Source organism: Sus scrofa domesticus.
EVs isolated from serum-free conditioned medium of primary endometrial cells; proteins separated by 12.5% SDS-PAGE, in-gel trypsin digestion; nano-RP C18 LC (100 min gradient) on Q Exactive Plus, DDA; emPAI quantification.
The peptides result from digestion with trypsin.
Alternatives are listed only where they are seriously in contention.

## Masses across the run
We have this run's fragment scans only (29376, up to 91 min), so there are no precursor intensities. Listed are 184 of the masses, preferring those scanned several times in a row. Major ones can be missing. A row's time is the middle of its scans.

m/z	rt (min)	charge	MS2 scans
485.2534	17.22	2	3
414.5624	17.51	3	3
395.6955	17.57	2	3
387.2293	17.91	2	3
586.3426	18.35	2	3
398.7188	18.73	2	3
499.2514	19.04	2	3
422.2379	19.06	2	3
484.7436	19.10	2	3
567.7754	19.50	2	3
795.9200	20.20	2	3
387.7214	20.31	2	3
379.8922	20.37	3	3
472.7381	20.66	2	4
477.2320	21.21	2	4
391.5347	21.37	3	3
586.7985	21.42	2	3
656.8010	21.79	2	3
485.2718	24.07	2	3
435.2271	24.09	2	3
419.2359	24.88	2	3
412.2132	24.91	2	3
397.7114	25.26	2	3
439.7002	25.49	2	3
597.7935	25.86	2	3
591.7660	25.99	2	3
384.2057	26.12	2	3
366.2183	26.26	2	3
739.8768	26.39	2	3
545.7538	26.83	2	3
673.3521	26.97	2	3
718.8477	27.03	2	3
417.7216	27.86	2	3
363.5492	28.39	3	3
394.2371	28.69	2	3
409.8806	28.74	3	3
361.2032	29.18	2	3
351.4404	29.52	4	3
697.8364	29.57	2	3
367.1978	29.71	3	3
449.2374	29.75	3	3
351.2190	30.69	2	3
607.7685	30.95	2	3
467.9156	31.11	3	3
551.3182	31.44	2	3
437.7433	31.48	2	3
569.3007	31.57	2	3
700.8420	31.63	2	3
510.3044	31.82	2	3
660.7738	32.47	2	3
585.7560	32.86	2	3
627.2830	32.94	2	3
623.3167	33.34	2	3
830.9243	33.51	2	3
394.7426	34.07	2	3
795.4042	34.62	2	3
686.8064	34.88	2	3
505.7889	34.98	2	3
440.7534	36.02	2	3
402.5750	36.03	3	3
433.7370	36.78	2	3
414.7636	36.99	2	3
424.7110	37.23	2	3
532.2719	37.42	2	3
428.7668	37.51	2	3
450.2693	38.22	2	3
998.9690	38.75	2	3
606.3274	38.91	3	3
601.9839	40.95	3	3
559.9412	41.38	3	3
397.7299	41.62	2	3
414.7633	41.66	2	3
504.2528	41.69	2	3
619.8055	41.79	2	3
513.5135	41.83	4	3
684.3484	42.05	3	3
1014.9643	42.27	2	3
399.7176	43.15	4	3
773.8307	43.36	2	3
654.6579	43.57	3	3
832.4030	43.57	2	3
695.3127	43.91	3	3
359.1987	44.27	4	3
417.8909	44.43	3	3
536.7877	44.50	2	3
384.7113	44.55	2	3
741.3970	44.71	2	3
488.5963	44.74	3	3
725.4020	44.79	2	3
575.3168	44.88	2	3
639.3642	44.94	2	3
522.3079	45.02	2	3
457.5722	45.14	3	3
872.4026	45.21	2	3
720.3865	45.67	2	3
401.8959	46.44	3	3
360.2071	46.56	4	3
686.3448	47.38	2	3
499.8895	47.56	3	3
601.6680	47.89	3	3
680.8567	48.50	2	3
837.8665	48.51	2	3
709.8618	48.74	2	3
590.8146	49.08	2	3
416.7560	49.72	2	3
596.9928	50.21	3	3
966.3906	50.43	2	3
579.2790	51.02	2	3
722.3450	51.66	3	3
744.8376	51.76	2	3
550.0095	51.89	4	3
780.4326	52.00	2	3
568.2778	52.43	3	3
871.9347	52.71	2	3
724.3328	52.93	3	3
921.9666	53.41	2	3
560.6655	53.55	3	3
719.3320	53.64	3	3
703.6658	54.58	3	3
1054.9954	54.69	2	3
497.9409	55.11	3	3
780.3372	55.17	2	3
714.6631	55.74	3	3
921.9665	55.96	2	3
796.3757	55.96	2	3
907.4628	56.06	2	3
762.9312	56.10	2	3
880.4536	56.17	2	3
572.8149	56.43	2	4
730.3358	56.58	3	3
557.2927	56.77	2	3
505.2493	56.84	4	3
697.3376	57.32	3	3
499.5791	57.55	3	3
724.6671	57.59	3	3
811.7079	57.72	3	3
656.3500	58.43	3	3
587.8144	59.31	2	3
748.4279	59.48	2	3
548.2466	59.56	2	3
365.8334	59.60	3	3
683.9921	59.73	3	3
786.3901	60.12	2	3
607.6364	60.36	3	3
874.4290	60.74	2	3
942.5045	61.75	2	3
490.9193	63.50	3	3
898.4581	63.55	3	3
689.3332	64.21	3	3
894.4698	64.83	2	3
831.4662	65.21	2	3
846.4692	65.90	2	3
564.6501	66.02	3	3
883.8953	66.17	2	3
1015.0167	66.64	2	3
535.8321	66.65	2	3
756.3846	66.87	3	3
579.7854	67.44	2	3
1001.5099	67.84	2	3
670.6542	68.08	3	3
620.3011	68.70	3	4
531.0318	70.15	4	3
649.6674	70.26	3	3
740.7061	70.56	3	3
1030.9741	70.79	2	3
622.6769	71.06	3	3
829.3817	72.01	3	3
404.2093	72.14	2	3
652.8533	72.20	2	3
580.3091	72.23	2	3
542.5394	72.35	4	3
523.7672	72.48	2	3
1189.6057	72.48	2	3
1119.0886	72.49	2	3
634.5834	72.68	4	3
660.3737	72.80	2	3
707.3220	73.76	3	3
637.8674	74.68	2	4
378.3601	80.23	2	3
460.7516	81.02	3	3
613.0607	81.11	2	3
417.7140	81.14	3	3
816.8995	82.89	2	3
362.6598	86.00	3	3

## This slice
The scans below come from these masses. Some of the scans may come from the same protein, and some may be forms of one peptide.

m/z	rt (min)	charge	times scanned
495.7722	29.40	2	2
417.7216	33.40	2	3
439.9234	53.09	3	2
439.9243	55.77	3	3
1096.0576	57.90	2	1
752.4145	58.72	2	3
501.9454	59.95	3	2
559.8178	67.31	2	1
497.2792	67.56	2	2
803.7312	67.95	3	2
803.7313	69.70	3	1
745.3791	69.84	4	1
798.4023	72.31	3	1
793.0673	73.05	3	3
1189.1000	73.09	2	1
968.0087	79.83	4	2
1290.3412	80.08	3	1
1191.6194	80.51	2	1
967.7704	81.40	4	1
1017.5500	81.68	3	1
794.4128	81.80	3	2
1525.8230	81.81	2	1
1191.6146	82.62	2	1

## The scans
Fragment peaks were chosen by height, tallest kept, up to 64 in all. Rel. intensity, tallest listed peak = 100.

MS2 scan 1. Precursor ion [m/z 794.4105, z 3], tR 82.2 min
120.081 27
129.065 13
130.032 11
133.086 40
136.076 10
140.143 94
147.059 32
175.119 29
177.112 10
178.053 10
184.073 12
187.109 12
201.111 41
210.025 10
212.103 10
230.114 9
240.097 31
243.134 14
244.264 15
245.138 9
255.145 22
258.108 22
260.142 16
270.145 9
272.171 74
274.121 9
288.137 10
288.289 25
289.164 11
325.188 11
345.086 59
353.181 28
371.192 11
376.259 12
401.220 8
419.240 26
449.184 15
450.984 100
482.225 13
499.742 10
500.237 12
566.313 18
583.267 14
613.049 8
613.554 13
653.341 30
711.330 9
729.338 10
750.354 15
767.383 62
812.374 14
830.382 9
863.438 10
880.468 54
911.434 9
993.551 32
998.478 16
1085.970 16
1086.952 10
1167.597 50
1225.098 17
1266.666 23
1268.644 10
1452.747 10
Call: EQLETQTVSVVC[+71.0371]LLNSFFPR
How sure: 0.90
Fragment matches:
F immonium	120.081
y1	175.119
internal VS	187.109
a2	230.114
b2-H2O	240.097
internal LE	243.134
y2-NH3	255.145
b2	258.108
internal C[+71.0371]L-CO	260.142
y2	272.171
internal VC[+71.0371]	274.121
internal C[+71.0371]L	288.137
b3-H2O	353.181
b3	371.192
internal C[+71.0371]LL	401.220
y3	419.240
b4-H2O	482.225
b4	500.237
y4	566.313
b5-H2O	583.267
y5	653.341
b6-H2O	711.330
b6	729.338
y6-NH3	750.354
y6	767.383
b7-H2O	812.374
b7	830.382
y7-NH3	863.438
y7	880.468
y8	993.551
b9-H2O	998.478
y9	1167.597
y10	1266.666

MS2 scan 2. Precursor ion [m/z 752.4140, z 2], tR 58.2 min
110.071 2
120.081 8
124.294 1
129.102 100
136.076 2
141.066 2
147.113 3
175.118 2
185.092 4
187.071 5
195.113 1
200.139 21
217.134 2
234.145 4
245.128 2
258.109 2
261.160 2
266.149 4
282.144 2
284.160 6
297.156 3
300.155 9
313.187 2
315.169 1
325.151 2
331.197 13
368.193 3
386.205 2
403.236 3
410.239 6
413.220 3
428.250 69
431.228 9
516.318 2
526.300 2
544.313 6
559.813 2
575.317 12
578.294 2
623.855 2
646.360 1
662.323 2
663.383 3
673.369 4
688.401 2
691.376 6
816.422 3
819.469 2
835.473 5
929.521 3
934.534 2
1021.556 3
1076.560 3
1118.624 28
Call: ADAKPSVFIFPPSK
How sure: 0.99
Fragment matches:
F immonium	120.081
y1-H2O	129.102
y1	147.113
internal PS	185.092
b2	187.071
internal PP	195.113
internal AK	200.139
internal FP-CO	217.134
y2	234.145
internal FP	245.128
b3	258.109
internal FI	261.160
internal PSV-H2O	266.149
internal PPS	282.144
internal PSV	284.160
y3-H2O	313.187
y3	331.197
b4-H2O	368.193
b4	386.205
y4-H2O	410.239
y4	428.250
internal PSVF	431.228
internal PSVFI	544.313
y10^2	559.813
y5	575.317
y11^2	623.855
y6	688.401
internal PSVFIF	691.376
b8	816.422
y7	835.473
b9	929.521
y8	934.534
y9	1021.556
b10	1076.560
y10	1118.624

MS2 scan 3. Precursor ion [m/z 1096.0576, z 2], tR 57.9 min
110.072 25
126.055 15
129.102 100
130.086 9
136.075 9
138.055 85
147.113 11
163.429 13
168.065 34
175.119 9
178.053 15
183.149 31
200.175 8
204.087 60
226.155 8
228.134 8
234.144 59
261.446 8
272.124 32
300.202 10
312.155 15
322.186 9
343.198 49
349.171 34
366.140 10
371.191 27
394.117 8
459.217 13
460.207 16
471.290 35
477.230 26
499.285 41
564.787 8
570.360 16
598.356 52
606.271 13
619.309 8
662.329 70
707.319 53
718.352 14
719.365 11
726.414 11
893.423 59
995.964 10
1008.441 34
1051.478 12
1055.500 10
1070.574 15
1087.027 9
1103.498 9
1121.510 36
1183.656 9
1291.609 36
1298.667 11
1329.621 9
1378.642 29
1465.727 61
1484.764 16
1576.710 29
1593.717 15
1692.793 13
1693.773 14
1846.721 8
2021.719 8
Call: KVDGVVQSSGILDSVTEQDSK
How sure: 0.99
Fragment matches:
y1-H2O	129.102
y1-NH3	130.086
y1	147.113
a2	200.175
internal VQ	228.134
y2	234.144
internal VDG	272.124
b3	343.198
y3	349.171
internal VDGV	371.191
y4-H2O	459.217
y4-NH3	460.207
a5	471.290
y4	477.230
b5	499.285
a6	570.360
b6	598.356
y5	606.271
y6	707.319
b7	726.414
y8	893.423
y9	1008.441
b11	1070.574
y10	1121.510
b12	1183.656
y13	1378.642
y14	1465.727
y15-NH3	1576.710

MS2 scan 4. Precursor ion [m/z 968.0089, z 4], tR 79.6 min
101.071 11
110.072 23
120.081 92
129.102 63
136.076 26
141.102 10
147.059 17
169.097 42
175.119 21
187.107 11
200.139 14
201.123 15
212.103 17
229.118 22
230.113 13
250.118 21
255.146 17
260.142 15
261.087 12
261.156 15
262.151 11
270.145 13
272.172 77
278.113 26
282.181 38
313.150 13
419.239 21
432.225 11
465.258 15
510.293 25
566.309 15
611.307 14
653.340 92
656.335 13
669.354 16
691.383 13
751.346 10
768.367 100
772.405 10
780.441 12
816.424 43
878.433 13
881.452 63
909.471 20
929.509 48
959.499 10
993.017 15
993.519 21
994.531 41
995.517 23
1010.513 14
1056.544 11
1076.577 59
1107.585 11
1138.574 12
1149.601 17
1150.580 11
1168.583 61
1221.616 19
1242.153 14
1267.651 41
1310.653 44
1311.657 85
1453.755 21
Call: ADAKPSVFIFPPSKEQLETQTVSVVC[+71.0371]LLN[+0.9840]SFFPR selected as M+2
How sure: 0.90
Fragment matches:
Q immonium	101.071
F immonium	120.081
internal SV-H2O	169.097
y1	175.119
internal SV	187.107
internal AK	200.139
internal TV	201.123
internal LN[+0.9840]	229.118
a3	230.113
y2-NH3	255.146
y2	272.172
y3	419.239
y7-H2O^2	432.225
b9^2	465.258
y4	566.309
y5	653.340
b7	669.354
internal PSVFIF	691.383
y6-NH3	751.346
y6	768.367
b21^3	772.405
b8	816.424
y7	881.452
b9	929.509
b18^2	993.017
b18^2 isotope	993.519
y8	994.531
b10	1076.577
b20^2	1107.585
y9-H2O	1150.580
y9	1168.583
b23-H2O^2	1242.153
y10	1267.651
y12	1453.755

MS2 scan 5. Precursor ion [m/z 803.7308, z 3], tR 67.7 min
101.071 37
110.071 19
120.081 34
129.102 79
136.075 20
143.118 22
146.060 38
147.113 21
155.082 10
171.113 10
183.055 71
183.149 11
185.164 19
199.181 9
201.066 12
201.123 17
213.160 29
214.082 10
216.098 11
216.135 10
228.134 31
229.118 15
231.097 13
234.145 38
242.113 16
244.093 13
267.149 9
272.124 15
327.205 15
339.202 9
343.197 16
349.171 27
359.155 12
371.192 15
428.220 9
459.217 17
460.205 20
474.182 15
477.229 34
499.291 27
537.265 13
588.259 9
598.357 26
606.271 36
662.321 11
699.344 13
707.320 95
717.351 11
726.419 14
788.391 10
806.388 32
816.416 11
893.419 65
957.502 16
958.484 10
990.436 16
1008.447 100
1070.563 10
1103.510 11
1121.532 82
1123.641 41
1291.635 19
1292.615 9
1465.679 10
Compared with scan 3, the neutral mass is about 218.07 Da heavier. Shared peaks include that scan's y2, y3, y4, y5, y6, y8, y9 and y10. Moved by the same mass: scan 3's b5 to 717.351 (b6 here).
Call: W[Dioxidation]KVDGVVQSSGILDSVTEQDSK
How sure: 0.55
Fragment matches:
Q immonium	101.071
y1-H2O	129.102
internal GI-CO	143.118
y1	147.113
internal GI	171.113
internal VT	201.123
internal QS	216.098
y2-H2O	216.135
internal VQ	228.134
internal LD	229.118
internal TE	231.097
y2	234.145
internal QD	244.093
internal VDG	272.124
internal VVQ	327.205
internal KVD	343.197
y3	349.171
internal TEQ	359.155
internal VDGV	371.192
y4-H2O	459.217
y4-NH3	460.205
internal TEQD	474.182
y4	477.229
y5-H2O	588.259
y5	606.271
b6-H2O	699.344
y6	707.320
b6	717.351
y7	806.388
y8	893.419
y9-H2O	990.436
y9	1008.447
y10-H2O	1103.510
y10	1121.532
y12	1291.635

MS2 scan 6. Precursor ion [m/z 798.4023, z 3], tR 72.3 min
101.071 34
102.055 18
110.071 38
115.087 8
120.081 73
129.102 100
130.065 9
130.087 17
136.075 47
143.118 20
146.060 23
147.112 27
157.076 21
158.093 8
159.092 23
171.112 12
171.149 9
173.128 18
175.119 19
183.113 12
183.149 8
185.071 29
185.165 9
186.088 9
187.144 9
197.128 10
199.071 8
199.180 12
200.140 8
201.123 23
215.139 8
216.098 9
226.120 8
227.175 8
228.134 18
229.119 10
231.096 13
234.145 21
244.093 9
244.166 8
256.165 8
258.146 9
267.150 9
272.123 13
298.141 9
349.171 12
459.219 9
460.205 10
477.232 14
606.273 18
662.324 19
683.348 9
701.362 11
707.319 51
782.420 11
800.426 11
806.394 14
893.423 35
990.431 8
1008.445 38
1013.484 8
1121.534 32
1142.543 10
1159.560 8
Relative to scan 3, this peptide measures about 202.08 Da heavier. Recurring here: that scan's y2, y3, y4, y5, y6, y8, y9 and y10. Moved by the same mass: scan 3's b5 to 701.362 (b6 here), b6 to 800.426 (b7 here).
Call: W[Oxidation]KVDGVVQSSGILDSVTEQDSK
How sure: 0.60
Fragment matches:
Q immonium	101.071
E immonium	102.055
y1-H2O	129.102
y1-NH3	130.087
y1	147.112
W immonium	159.092
y2	234.145
internal GVV	256.165
internal SGI	258.146
internal VDG	272.123
y3	349.171
y4-H2O	459.219
y4-NH3	460.205
y4	477.232
y5	606.273
b6-H2O	683.348
b6	701.362
y6	707.319
b7-H2O	782.420
b7	800.426
y7	806.394
y8	893.423
y9-H2O	990.431
y9	1008.445
y10	1121.534
b11-NH3	1142.543
b11	1159.560

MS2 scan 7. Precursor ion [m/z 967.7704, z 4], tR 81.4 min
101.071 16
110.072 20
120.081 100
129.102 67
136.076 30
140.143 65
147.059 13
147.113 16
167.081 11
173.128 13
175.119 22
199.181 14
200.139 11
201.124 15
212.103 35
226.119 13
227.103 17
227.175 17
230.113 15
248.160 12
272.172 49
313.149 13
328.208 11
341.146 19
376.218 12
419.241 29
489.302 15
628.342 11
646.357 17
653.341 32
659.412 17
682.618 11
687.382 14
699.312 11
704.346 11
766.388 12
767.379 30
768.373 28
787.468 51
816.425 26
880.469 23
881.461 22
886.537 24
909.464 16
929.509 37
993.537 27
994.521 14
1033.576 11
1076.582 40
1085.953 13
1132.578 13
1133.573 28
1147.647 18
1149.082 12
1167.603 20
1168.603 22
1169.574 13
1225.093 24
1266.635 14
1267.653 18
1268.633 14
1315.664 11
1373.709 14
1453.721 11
Call: ADAKPSVFIFPPSKEQLETQTVSVVC[+71.0371]LLNSFFPR selected as M+2
How sure: 0.85
Fragment matches:
Q immonium	101.071
F immonium	120.081
y1	175.119
a3	230.113
y2	272.172
y3	419.241
y5	653.341
y6	767.379
b8	816.425
y7	880.469
b9	929.509
b10	1076.582
y9	1167.603
y9 isotope	1168.603

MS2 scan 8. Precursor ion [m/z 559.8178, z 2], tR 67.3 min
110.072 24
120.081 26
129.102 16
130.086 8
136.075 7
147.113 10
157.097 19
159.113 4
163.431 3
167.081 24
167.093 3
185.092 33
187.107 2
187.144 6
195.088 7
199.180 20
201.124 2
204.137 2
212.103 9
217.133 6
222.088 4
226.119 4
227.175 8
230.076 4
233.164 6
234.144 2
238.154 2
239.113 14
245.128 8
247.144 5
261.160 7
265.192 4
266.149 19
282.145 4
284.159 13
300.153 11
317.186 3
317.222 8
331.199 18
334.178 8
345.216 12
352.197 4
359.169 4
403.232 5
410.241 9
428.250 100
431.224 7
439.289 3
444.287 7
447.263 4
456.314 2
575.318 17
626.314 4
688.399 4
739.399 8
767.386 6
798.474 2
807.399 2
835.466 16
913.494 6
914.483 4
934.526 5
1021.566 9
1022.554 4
Compared with scan 2, the neutral mass is about 385.19 Da lighter. The peaks in common include that scan's y2, y3, y4, y5, y6, y7, y8 and y9. Shifted by that mass: scan 2's b8 to 431.224 (b4 here).
Call: PSVFIFPPSK
How sure: 0.99
Fragment matches:
F immonium	120.081
y1-H2O	129.102
y1-NH3	130.086
y1	147.113
a2	157.097
internal SV-CO	159.113
b2-H2O	167.081
b2	185.092
internal SV	187.107
internal FP-CO	217.133
internal FI-CO	233.164
y2	234.144
internal FP	245.128
internal VF	247.144
internal FI	261.160
b3-H2O	266.149
internal PPS	282.145
b3	284.159
y3	331.199
a4	403.232
y4-H2O	410.241
y4	428.250
b4	431.224
y5	575.318
y6	688.399
y7	835.466
y8	934.526
y9	1021.566

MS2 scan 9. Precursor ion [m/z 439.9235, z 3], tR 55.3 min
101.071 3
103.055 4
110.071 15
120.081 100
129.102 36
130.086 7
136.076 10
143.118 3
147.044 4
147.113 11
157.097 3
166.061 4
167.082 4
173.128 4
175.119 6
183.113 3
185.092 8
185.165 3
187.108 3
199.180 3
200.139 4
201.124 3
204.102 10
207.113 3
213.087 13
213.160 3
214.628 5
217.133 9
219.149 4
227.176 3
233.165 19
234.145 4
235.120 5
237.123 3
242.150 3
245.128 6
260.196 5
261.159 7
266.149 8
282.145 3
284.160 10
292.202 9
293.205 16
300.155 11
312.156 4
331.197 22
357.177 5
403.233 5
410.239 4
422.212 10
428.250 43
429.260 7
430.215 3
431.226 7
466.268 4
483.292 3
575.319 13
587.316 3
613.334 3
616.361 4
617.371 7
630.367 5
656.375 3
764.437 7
Relative to scan 2, the neutral mass is about 186.06 Da lighter. The peaks in common include that scan's y1, y2, y3, y4 and y5. Shifted by that mass: that scan's b4 to 200.139 (b2 here), b8 to 630.367 (b6 here).
Call: AKPSVFIFPPSK
How sure: 0.99
Fragment matches:
F immonium	120.081
y1-H2O	129.102
y1-NH3	130.086
y1	147.113
y3-H2O^2	157.097
internal PS-H2O	167.082
b2-NH3	183.113
internal PS	185.092
internal SV	187.108
b2	200.139
y4^2	214.628
internal FP-CO	217.133
internal FI-CO	233.165
y2	234.145
b5^2	242.150
internal FP	245.128
internal FI	261.159
internal PSV-H2O	266.149
internal PPS	282.145
internal PSV	284.160
y3	331.197
y4-H2O	410.239
y4	428.250
internal PSVF	431.226
b5-NH3	466.268
b5	483.292
y5	575.319
b6-NH3	613.334
b6	630.367

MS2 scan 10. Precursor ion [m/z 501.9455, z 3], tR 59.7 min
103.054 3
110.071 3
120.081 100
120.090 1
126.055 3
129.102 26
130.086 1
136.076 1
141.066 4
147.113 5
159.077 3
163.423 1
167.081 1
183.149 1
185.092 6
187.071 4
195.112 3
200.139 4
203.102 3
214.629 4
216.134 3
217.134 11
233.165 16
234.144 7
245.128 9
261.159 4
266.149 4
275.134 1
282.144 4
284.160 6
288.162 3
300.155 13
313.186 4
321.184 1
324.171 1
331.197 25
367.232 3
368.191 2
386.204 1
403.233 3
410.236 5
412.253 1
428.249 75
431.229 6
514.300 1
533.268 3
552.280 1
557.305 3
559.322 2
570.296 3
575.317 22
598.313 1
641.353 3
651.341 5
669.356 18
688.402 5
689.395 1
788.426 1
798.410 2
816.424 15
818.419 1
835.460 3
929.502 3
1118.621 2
The same neutral mass as scan 2, in a different charge state. Shared peaks include that scan's b9, y1, y2, y3, y4, y5, y6 and y10.
Call: ADAKPSVFIFPPSK
How sure: 0.99
Fragment matches:
F immonium	120.081
y1-H2O	129.102
y1-NH3	130.086
y1	147.113
a2	159.077
b4-NH3^2	185.092
b2	187.071
internal PP	195.112
internal AK	200.139
y4^2	214.629
y2-H2O	216.134
internal FP-CO	217.134
internal FI-CO	233.165
y2	234.144
internal FP	245.128
internal FI	261.159
internal PSV-H2O	266.149
internal PPS	282.144
internal PSV	284.160
y5^2	288.162
y3-H2O	313.186
y3	331.197
b4-H2O	368.191
b4	386.204
y4-H2O	410.236
internal KPSV	412.253
y4	428.249
internal PSVF	431.229
b6-H2O	552.280
y5-H2O	557.305
y5	575.317
b7-H2O	651.341
b7	669.356
y6	688.402
a8	788.426
b8-H2O	798.410
b8	816.424
b9	929.502
y10	1118.621

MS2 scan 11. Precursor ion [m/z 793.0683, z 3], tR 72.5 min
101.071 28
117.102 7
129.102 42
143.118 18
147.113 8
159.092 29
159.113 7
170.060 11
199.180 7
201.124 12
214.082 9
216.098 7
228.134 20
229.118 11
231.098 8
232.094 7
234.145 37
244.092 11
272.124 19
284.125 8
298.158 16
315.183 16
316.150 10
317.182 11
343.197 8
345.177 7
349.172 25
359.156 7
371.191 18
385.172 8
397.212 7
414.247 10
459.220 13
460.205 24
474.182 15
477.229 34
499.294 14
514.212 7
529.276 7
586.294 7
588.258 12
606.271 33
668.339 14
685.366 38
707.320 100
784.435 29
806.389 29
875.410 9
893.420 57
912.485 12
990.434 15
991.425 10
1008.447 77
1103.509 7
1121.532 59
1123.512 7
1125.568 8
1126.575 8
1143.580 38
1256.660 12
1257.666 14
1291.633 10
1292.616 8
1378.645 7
Compared with scan 3, the neutral mass is about 186.08 Da heavier. Shared peaks include that scan's y2, y3, y4, y5, y6, y8, y9 and y10. Shifted by that mass: scan 3's b3 to 529.276 (b4 here), b5 to 685.366 (b6 here), b6 to 784.435 (b7 here), b7 to 912.485 (b8 here), b11 to 1256.660 (b12 here).
Call: WKVDGVVQSSGILDSVTEQDSK
How sure: 0.99
Fragment matches:
Q immonium	101.071
y1-H2O	129.102
y1	147.113
W immonium	159.092
internal VT	201.124
internal SSG-H2O	214.082
internal QS	216.098
internal VQ	228.134
internal LD	229.118
internal TE	231.098
internal SSG	232.094
y2	234.145
internal QD	244.092
internal VDG	272.124
b2-NH3	298.158
b2	315.183
internal LDS	316.150
internal KVD	343.197
internal SSGI	345.177
y3	349.172
internal TEQ	359.156
internal VDGV	371.191
b3	414.247
y4-H2O	459.220
y4-NH3	460.205
internal TEQD	474.182
y4	477.229
b4	529.276
b5	586.294
y5-H2O	588.258
y5	606.271
b6-NH3	668.339
b6	685.366
y6	707.320
b7	784.435
y7	806.389
y8-H2O	875.410
y8	893.420
b8	912.485
y9-H2O	990.434
y9-NH3	991.425
y9	1008.447
y10	1121.532
b11-H2O	1125.568
b11-H2O isotope	1126.575
b11	1143.580
b12	1256.660
b12 isotope	1257.666
y12	1291.633

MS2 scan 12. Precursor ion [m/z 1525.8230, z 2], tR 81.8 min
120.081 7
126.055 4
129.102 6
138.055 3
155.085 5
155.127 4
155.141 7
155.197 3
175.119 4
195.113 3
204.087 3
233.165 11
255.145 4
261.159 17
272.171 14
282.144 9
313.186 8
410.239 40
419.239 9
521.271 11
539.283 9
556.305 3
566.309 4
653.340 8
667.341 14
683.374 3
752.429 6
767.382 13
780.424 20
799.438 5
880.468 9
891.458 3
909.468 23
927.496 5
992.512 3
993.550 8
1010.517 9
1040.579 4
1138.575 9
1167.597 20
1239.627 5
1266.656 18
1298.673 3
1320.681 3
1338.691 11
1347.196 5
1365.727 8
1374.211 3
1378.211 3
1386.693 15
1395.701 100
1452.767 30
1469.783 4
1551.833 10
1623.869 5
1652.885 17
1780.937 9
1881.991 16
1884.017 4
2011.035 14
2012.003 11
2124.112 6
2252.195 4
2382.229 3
Relative to scan 1, this peptide measures about 669.42 Da heavier. Recurring here: scan 1's y3, y4, y5, y6, y7, y8, y9 and y10.
Call: IFPPSKEQLETQTVSVVC[+71.0371]LLNSFFPR
How sure: 0.90
Fragment matches:
F immonium	120.081
y1	175.119
internal PP	195.113
a2	233.165
y2-NH3	255.145
b2	261.159
y2	272.171
internal PPS	282.144
internal PSK	313.186
internal PPSK	410.239
y3	419.239
internal PPSKE	539.283
y4	566.309
y5	653.340
internal PPSKEQ	667.341
internal PSKEQL	683.374
y6	767.382
b7	799.438
y7	880.468
b8	927.496
y8	993.550
b9	1040.579
y9	1167.597
y10	1266.656
y22^2	1298.673
y23-NH3^2	1338.691
y23^2	1347.196
y11	1365.727
y12	1452.767
y13	1551.833
y14	1652.885
y15	1780.937
y16	1881.991
b17	1884.017
y17	2011.035
y18	2124.112
y19	2252.195

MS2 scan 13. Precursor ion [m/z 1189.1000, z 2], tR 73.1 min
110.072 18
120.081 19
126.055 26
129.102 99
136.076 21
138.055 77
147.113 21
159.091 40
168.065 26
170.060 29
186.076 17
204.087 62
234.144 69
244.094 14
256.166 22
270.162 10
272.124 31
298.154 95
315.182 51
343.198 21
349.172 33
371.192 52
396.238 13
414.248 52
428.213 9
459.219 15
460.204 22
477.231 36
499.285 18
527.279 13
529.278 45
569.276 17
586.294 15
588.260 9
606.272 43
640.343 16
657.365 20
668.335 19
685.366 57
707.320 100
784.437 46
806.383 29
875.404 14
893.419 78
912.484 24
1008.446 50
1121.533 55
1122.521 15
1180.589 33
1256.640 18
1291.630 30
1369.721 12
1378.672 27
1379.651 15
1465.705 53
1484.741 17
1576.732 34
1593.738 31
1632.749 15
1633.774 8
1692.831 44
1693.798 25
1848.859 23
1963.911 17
Same neutral mass as scan 11, at another charge. Recurring here: scan 11's y4, y5, y6, y7, y8, y9, y10 and y12.
Call: WKVDGVVQSSGILDSVTEQDSK
How sure: 0.99
Fragment matches:
y1-H2O	129.102
y1	147.113
W immonium	159.091
y2	234.144
internal QD	244.094
internal GVV	256.166
internal VDG	272.124
b2-NH3	298.154
b2	315.182
internal KVD	343.198
y3	349.172
internal VDGV	371.192
b3-H2O	396.238
b3	414.248
y4-H2O	459.219
y4-NH3	460.204
y4	477.231
b4	529.278
b5-NH3	569.276
b5	586.294
y5-H2O	588.260
y5	606.272
b6-NH3	668.335
b6	685.366
y6	707.320
b7	784.437
y7	806.383
y8-H2O	875.404
y8	893.419
b8	912.484
y9	1008.446
y10	1121.533
parent-NH3^2	1180.589
b12	1256.640
y12	1291.630
b13	1369.721
y13	1378.672
y14	1465.705
y15-NH3	1576.732
y15	1593.738
y16	1692.831
y19	1963.911

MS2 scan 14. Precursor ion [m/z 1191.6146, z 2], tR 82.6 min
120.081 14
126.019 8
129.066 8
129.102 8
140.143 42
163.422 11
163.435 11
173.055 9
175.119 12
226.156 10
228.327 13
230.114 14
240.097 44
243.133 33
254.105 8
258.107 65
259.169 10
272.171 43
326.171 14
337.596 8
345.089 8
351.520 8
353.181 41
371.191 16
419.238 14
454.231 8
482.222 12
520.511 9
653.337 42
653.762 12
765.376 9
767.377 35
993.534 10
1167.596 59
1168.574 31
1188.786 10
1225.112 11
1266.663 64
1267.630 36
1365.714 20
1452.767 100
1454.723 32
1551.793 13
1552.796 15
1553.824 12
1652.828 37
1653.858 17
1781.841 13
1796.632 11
Call: EQLETQTVSVVC[+71.0371]LLNSFFPR selected as M+1
How sure: 0.90
Fragment matches:
F immonium	120.081
y1	175.119
a2	230.114
b2-H2O	240.097
internal LE	243.133
b2	258.107
y2	272.171
b3-H2O	353.181
b3	371.191
y3	419.238
b4-H2O	482.222
y5	653.337
y6	767.377
y8	993.534
y9	1167.596
y10	1266.663
y11	1365.714
y12	1452.767

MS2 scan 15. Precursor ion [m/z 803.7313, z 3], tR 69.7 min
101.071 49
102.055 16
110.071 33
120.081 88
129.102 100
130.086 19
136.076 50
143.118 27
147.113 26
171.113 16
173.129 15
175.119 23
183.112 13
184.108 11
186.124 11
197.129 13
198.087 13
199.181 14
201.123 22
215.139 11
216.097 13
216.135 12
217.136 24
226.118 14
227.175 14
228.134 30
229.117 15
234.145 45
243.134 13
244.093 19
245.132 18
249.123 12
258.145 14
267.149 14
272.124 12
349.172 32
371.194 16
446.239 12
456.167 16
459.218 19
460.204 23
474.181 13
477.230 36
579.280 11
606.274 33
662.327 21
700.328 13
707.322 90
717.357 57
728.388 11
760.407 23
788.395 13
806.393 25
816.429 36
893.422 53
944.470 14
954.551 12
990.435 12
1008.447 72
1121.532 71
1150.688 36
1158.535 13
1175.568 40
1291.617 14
Compared with scan 13, this peptide measures about 31.99 Da heavier. The peaks in common include scan 13's y3, y4, y5, y6, y7, y8, y9 and y10. Shifted by that mass: scan 13's b3 to 446.239, b6 to 717.357, b7 to 816.429.
Call: W[Dioxidation]KVDGVVQSSGILDSVTEQDSK
How sure: 0.85
Fragment matches:
Q immonium	101.071
E immonium	102.055
y1-H2O	129.102
y1-NH3	130.086
internal GI-CO	143.118
y1	147.113
internal GI	171.113
internal VT-CO	173.129
internal VT-H2O	183.112
internal QS-H2O	198.087
internal IL-CO	199.181
internal VT	201.123
internal QS	216.097
y2-H2O	216.135
internal IL	227.175
internal VQ	228.134
internal LD	229.117
y2	234.145
internal QD	244.093
internal SGI	258.145
internal VDG	272.124
y3	349.172
internal VDGV	371.194
b3	446.239
y4-H2O	459.218
y4-NH3	460.204
internal TEQD	474.181
y4	477.230
b11-H2O^2	579.280
y5	606.274
b6-NH3	700.328
y6	707.322
b6	717.357
y7	806.393
b7	816.429
y8	893.422
y9-H2O	990.435
y9	1008.447
y10	1121.532
b11-NH3	1158.535
b11	1175.568

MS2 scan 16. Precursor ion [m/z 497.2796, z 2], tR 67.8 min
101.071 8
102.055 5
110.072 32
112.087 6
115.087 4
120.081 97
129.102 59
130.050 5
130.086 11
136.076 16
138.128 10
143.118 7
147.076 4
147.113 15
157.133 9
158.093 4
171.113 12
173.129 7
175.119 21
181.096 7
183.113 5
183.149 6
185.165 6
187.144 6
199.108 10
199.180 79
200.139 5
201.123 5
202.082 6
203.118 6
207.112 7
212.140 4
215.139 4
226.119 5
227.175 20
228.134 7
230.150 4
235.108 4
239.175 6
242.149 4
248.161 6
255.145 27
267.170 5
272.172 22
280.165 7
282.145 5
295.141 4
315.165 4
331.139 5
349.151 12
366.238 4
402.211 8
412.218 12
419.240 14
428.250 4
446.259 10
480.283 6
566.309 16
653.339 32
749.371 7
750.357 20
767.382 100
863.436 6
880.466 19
Relative to scan 1, the neutral mass is about 1387.67 Da lighter. Recurring here: scan 1's y1, y2, y3, y4, y5, y6 and y7.
Call: LLNSFFPR
How sure: 0.99
Fragment matches:
R-NH3 immonium	112.087
F immonium	120.081
y1-NH3	158.093
y1	175.119
a2	199.180
internal LN-CO	200.139
internal NS	202.082
internal SF-CO	207.112
b2	227.175
internal LN	228.134
internal SF	235.108
y2-NH3	255.145
y2	272.172
internal LNS	315.165
internal NSF-H2O	331.139
internal NSF	349.151
y3-NH3	402.211
y3	419.240
b4	428.250
y4	566.309
y5	653.339
y6-H2O	749.371
y6-NH3	750.357
y6	767.382
y7-NH3	863.436
y7	880.466

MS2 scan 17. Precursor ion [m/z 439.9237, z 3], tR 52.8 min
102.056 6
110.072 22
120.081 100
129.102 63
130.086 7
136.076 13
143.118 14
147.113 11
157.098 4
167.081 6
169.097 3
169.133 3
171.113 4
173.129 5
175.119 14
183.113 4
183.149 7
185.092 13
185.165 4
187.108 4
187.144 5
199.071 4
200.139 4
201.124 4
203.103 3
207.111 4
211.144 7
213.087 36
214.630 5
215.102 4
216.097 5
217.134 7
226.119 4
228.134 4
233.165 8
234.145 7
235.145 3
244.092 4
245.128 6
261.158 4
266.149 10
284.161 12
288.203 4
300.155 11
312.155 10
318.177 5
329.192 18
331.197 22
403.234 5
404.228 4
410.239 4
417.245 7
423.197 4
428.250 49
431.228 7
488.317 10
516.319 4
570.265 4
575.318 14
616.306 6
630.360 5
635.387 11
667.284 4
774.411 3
The same precursor as scan 9, but 2 min earlier. The peaks in common include scan 9's b2, b6, y1, y2, y3, y4, y4^2 and y5.
Call: AKPSVFIFPPSK
How sure: 0.99
Fragment matches:
F immonium	120.081
y1-H2O	129.102
y1-NH3	130.086
y1	147.113
y3-H2O^2	157.098
b2-NH3	183.113
b2	200.139
y4^2	214.630
y2	234.145
internal PSV-H2O	266.149
internal PSV	284.161
y3	331.197
y4-H2O	410.239
y4	428.250
internal PSVF	431.228
y5	575.318
b6	630.360

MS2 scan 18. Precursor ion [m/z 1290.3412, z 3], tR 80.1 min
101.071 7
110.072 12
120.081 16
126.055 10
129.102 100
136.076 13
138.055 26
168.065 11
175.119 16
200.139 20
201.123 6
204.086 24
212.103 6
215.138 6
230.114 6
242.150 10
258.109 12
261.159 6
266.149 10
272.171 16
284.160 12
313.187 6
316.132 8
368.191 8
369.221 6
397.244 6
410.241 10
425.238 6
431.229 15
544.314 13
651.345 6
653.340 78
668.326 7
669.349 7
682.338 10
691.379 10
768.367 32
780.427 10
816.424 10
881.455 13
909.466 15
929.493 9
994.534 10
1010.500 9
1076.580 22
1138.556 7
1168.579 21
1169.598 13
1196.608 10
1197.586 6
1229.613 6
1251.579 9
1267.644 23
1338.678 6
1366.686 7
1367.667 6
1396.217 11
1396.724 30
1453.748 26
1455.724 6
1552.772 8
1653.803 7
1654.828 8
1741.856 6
Call: ADAKPSVFIFPPSKEQLETQTVSVVC[+71.0371]LLN[+0.9840]SFFPR selected as M+2
How sure: 0.90
Fragment matches:
Q immonium	101.071
F immonium	120.081
y1	175.119
a3	230.114
b3	258.109
internal PSV-H2O	266.149
y2	272.171
internal PSV	284.160
internal KPS	313.187
b4-H2O	368.191
internal PPSK	410.241
internal PSVF	431.229
internal PSVFI	544.314
b7-H2O	651.345
y5	653.340
b7	669.349
internal PSVFIF	691.379
y6	768.367
b8	816.424
y7	881.455
y8	994.534
b10	1076.580
y9	1168.579
y10	1267.644
y23-H2O^2	1338.678
y24^2	1396.217
y24^2 isotope	1396.724
y12	1453.748

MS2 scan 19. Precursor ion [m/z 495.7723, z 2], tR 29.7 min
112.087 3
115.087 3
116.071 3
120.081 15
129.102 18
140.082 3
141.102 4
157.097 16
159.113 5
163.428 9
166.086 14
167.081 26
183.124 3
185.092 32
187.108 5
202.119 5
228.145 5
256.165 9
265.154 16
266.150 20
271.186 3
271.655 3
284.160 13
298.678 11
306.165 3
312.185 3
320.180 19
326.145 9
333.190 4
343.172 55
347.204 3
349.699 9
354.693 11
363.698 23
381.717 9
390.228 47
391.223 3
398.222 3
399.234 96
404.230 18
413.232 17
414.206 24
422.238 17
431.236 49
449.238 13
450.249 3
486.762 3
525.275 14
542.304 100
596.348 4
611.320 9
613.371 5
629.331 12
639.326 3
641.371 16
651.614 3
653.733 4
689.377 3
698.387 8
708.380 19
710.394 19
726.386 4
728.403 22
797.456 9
Call: RADAKPSVF
How sure: 0.99
Fragment matches:
R-NH3 immonium	112.087
F immonium	120.081
internal PS-CO	157.097
internal SV-CO	159.113
y1	166.086
internal PS-H2O	167.081
internal PS	185.092
internal SV	187.108
b2	228.145
y2	265.154
internal PSV-H2O	266.150
b5^2	271.655
internal PSV	284.160
b6^2	320.180
b3-NH3	326.145
b3	343.172
b7-H2O^2	354.693
b7^2	363.698
b8-H2O^2	404.230
b8^2	413.232
b4	414.206
y4	449.238
parent-H2O^2	486.762
b5-NH3	525.275
b5	542.304
b7-H2O	708.380
b7	726.386

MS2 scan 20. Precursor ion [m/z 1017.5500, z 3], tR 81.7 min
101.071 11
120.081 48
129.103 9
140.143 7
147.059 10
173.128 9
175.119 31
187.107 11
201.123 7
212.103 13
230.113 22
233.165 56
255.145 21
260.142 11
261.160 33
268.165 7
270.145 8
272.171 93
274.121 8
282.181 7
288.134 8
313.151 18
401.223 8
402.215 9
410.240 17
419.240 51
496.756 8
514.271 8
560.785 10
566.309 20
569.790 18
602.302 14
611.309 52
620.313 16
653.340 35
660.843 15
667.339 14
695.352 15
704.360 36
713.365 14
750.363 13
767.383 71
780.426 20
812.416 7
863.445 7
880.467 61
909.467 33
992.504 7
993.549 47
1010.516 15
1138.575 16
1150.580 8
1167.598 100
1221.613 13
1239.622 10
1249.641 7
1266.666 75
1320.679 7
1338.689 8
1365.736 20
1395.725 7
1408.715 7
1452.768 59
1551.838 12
Same neutral mass as scan 12, at another charge and at about the same time. The peaks in common include scan 12's y6, y7, y8, y9, y10, y11, y12 and y13.
Call: IFPPSKEQLETQTVSVVC[+71.0371]LLNSFFPR
How sure: 0.90
Fragment matches:
Q immonium	101.071
F immonium	120.081
internal TV-CO	173.128
y1	175.119
internal VS	187.107
internal TV	201.123
internal TQ-H2O	212.103
internal TQ	230.113
a2	233.165
y2-NH3	255.145
b2	261.160
y2	272.171
internal VC[+71.0371]	274.121
internal C[+71.0371]LL	401.223
y3-NH3	402.215
internal PPSK	410.240
y3	419.240
y4	566.309
y5	653.340
internal PPSKEQ	667.339
y6-NH3	750.363
y6	767.383
y7-NH3	863.445
y7	880.467
y8	993.549
y9-NH3	1150.580
y9	1167.598
y10-NH3	1249.641
y10	1266.666
y23-NH3^2	1338.689
y11	1365.736
y24^2	1395.725
y12	1452.768
y13	1551.838

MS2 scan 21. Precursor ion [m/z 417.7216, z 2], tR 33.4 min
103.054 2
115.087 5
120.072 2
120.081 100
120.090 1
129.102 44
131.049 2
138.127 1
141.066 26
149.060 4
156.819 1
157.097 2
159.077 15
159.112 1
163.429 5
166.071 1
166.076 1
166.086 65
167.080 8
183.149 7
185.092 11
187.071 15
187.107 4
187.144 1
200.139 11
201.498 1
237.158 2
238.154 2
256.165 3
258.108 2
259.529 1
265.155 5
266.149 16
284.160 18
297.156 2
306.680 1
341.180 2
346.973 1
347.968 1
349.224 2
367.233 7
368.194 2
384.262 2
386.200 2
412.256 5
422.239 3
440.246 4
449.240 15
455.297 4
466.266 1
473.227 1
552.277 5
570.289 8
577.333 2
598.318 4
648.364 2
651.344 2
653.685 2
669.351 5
Relative to scan 19, the neutral mass is about 156.10 Da lighter. Shared peaks include that scan's y1, y2 and y4. Shifted by that mass: that scan's b3 to 187.071 (b2 here), b4 to 258.108 (b3 here), b5 to 386.200 (b4 here), b7 to 570.289 (b6 here).
Call: ADAKPSVF
How sure: 0.95
Fragment matches:
F immonium	120.081
a2	159.077
internal SV-CO	159.112
y1	166.086
b4-NH3^2	185.092
b2	187.071
internal SV	187.107
internal AK	200.139
b3	258.108
y2	265.155
internal PSV-H2O	266.149
internal PSV	284.160
b4-H2O	368.194
b4	386.200
internal KPSV	412.256
y4	449.240
b6-H2O	552.277
b6	570.289
y5	577.333
y6	648.364
b7-H2O	651.344
b7	669.351

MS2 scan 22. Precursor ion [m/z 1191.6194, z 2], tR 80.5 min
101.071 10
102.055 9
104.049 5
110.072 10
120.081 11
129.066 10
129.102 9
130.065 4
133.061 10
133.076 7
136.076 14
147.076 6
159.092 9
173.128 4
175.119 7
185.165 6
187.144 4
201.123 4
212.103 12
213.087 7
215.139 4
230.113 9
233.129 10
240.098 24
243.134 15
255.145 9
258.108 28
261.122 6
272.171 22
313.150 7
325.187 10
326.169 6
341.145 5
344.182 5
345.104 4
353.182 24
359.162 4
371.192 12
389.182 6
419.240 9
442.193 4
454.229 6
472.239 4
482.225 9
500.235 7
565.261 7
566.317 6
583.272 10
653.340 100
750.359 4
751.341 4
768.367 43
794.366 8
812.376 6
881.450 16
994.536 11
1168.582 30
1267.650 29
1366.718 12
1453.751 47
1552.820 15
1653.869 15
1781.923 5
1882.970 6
Against scan 1, this peptide measures about 1.01 Da heavier. Shared peaks include that scan's b2, b3, b4, y1, y2, y3 and y5.
Call: EQLETQTVSVVC[+71.0371]LLN[+0.9840]SFFPR
How sure: 0.90
Fragment matches:
Q immonium	101.071
a1	102.055
F immonium	120.081
internal TV-CO	173.128
y1	175.119
internal TV	201.123
internal LE-CO	215.139
a2	230.113
b2-H2O	240.098
internal LE	243.134
y2-NH3	255.145
b2	258.108
y2	272.171
internal LET-H2O	326.169
internal LET	344.182
b3-H2O	353.182
b3	371.192
y3	419.240
a4	472.239
b4-H2O	482.225
b4	500.235
b5-H2O	583.272
y5	653.340
y6-H2O	750.359
y6-NH3	751.341
y6	768.367
b7-H2O	812.376
y7	881.450
y8	994.536
y9	1168.582
y10	1267.650
y11	1366.718
y12	1453.751
y13	1552.820
y14	1653.869
y15	1781.923
y16	1882.970

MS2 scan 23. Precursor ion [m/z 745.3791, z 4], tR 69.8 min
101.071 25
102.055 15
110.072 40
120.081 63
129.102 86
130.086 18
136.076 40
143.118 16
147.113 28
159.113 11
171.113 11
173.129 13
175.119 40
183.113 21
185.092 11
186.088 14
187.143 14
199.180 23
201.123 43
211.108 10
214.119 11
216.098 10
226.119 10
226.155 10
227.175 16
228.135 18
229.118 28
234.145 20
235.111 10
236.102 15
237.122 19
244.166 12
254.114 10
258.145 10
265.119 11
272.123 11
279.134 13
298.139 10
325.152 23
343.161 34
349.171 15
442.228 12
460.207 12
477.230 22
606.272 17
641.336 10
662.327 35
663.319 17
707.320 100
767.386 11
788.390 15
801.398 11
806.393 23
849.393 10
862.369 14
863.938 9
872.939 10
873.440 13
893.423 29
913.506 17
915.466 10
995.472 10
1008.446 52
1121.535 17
Against scan 15, this peptide measures about 569.32 Da heavier. Shared peaks include scan 15's y3, y4, y5, y6, y7, y8, y9 and y10.
Call: EVNVKW[Dioxidation]KVDGVVQSSGILDSVTEQDSK
How sure: 0.80
Fragment matches:
Q immonium	101.071
a1	102.055
y1-H2O	129.102
y1-NH3	130.086
internal GI-CO	143.118
y1	147.113
internal GI	171.113
internal IL-CO	199.180
a2	201.123
b2-H2O	211.108
internal VN	214.119
internal QS	216.098
internal IL	227.175
internal VQ	228.135
b2	229.118
y2	234.145
internal SGI	258.145
internal VDG	272.123
b3-H2O	325.152
b3	343.161
y3	349.171
b4	442.228
y4-NH3	460.207
y4	477.230
y5	606.272
y6	707.320
b6	788.390
y7	806.393
b16-H2O^2	863.938
b16^2	872.939
b16^2 isotope	873.440
y8	893.423
y9	1008.446
y10	1121.535

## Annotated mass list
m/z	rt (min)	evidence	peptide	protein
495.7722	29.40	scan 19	RADAKPSVF	Ig-like domain-containing protein (A0A4X1W4H6)
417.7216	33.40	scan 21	ADAKPSVF	Ig-like domain-containing protein (A0A4X1W4H6)
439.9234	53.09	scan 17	AKPSVFIFPPSK	Ig-like domain-containing protein (A0A4X1W4H6)
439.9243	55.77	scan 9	AKPSVFIFPPSK	Ig-like domain-containing protein (A0A4X1W4H6)
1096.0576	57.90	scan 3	KVDGVVQSSGILDSVTEQDSK	Ig-like domain-containing protein (A0A4X1W4H6)
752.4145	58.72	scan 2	ADAKPSVFIFPPSK	Ig-like domain-containing protein (A0A4X1W4H6)
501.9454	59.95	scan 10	ADAKPSVFIFPPSK	Ig-like domain-containing protein (A0A4X1W4H6)
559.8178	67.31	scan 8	PSVFIFPPSK	Ig-like domain-containing protein (A0A4X1W4H6)
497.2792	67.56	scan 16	LLNSFFPR	Ig-like domain-containing protein (A0A4X1W4H6)
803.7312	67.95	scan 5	W[Dioxidation]KVDGVVQSSGILDSVTEQDSK (uncertain)	Ig-like domain-containing protein (A0A4X1W4H6), if the peptide is right
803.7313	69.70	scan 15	W[Dioxidation]KVDGVVQSSGILDSVTEQDSK	Ig-like domain-containing protein (A0A4X1W4H6)
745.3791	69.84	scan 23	EVNVKW[Dioxidation]KVDGVVQSSGILDSVTEQDSK (uncertain)	Ig-like domain-containing protein (A0A4X1W4H6), if the peptide is right
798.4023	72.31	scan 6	W[Oxidation]KVDGVVQSSGILDSVTEQDSK (uncertain)	Ig-like domain-containing protein (A0A4X1W4H6), if the peptide is right
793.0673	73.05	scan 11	WKVDGVVQSSGILDSVTEQDSK	Ig-like domain-containing protein (A0A4X1W4H6)
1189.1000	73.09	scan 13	WKVDGVVQSSGILDSVTEQDSK	Ig-like domain-containing protein (A0A4X1W4H6)
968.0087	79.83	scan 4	ADAKPSVFIFPPSKEQLETQTVSVVC[+71.0371]LLN[+0.9840]SFFPR selected as M+2	Ig-like domain-containing protein (A0A4X1W4H6)
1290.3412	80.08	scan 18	ADAKPSVFIFPPSKEQLETQTVSVVC[+71.0371]LLN[+0.9840]SFFPR selected as M+2	Ig-like domain-containing protein (A0A4X1W4H6)
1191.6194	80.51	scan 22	EQLETQTVSVVC[+71.0371]LLN[+0.9840]SFFPR	Ig-like domain-containing protein (A0A4X1W4H6)
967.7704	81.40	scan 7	ADAKPSVFIFPPSKEQLETQTVSVVC[+71.0371]LLNSFFPR selected as M+2	Ig-like domain-containing protein (A0A4X1W4H6)
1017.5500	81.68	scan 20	IFPPSKEQLETQTVSVVC[+71.0371]LLNSFFPR	Ig-like domain-containing protein (A0A4X1W4H6)
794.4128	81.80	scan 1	EQLETQTVSVVC[+71.0371]LLNSFFPR	Ig-like domain-containing protein (A0A4X1W4H6)
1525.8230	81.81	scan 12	IFPPSKEQLETQTVSVVC[+71.0371]LLNSFFPR	Ig-like domain-containing protein (A0A4X1W4H6)
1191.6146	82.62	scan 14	EQLETQTVSVVC[+71.0371]LLNSFFPR selected as M+1	Ig-like domain-containing protein (A0A4X1W4H6)

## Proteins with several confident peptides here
- Scans 1, 2, 3, 4, 7, 8, 9, 10, 11, 12, 13, 14, 15, 16, 17, 18, 19, 20, 21 and 22: 11 peptides of Ig-like domain-containing protein (A0A4X1W4H6). These scans cover residues 131-165 and 171-192 of its 239 residues. Scans 5, 6 and 23 may belong here too.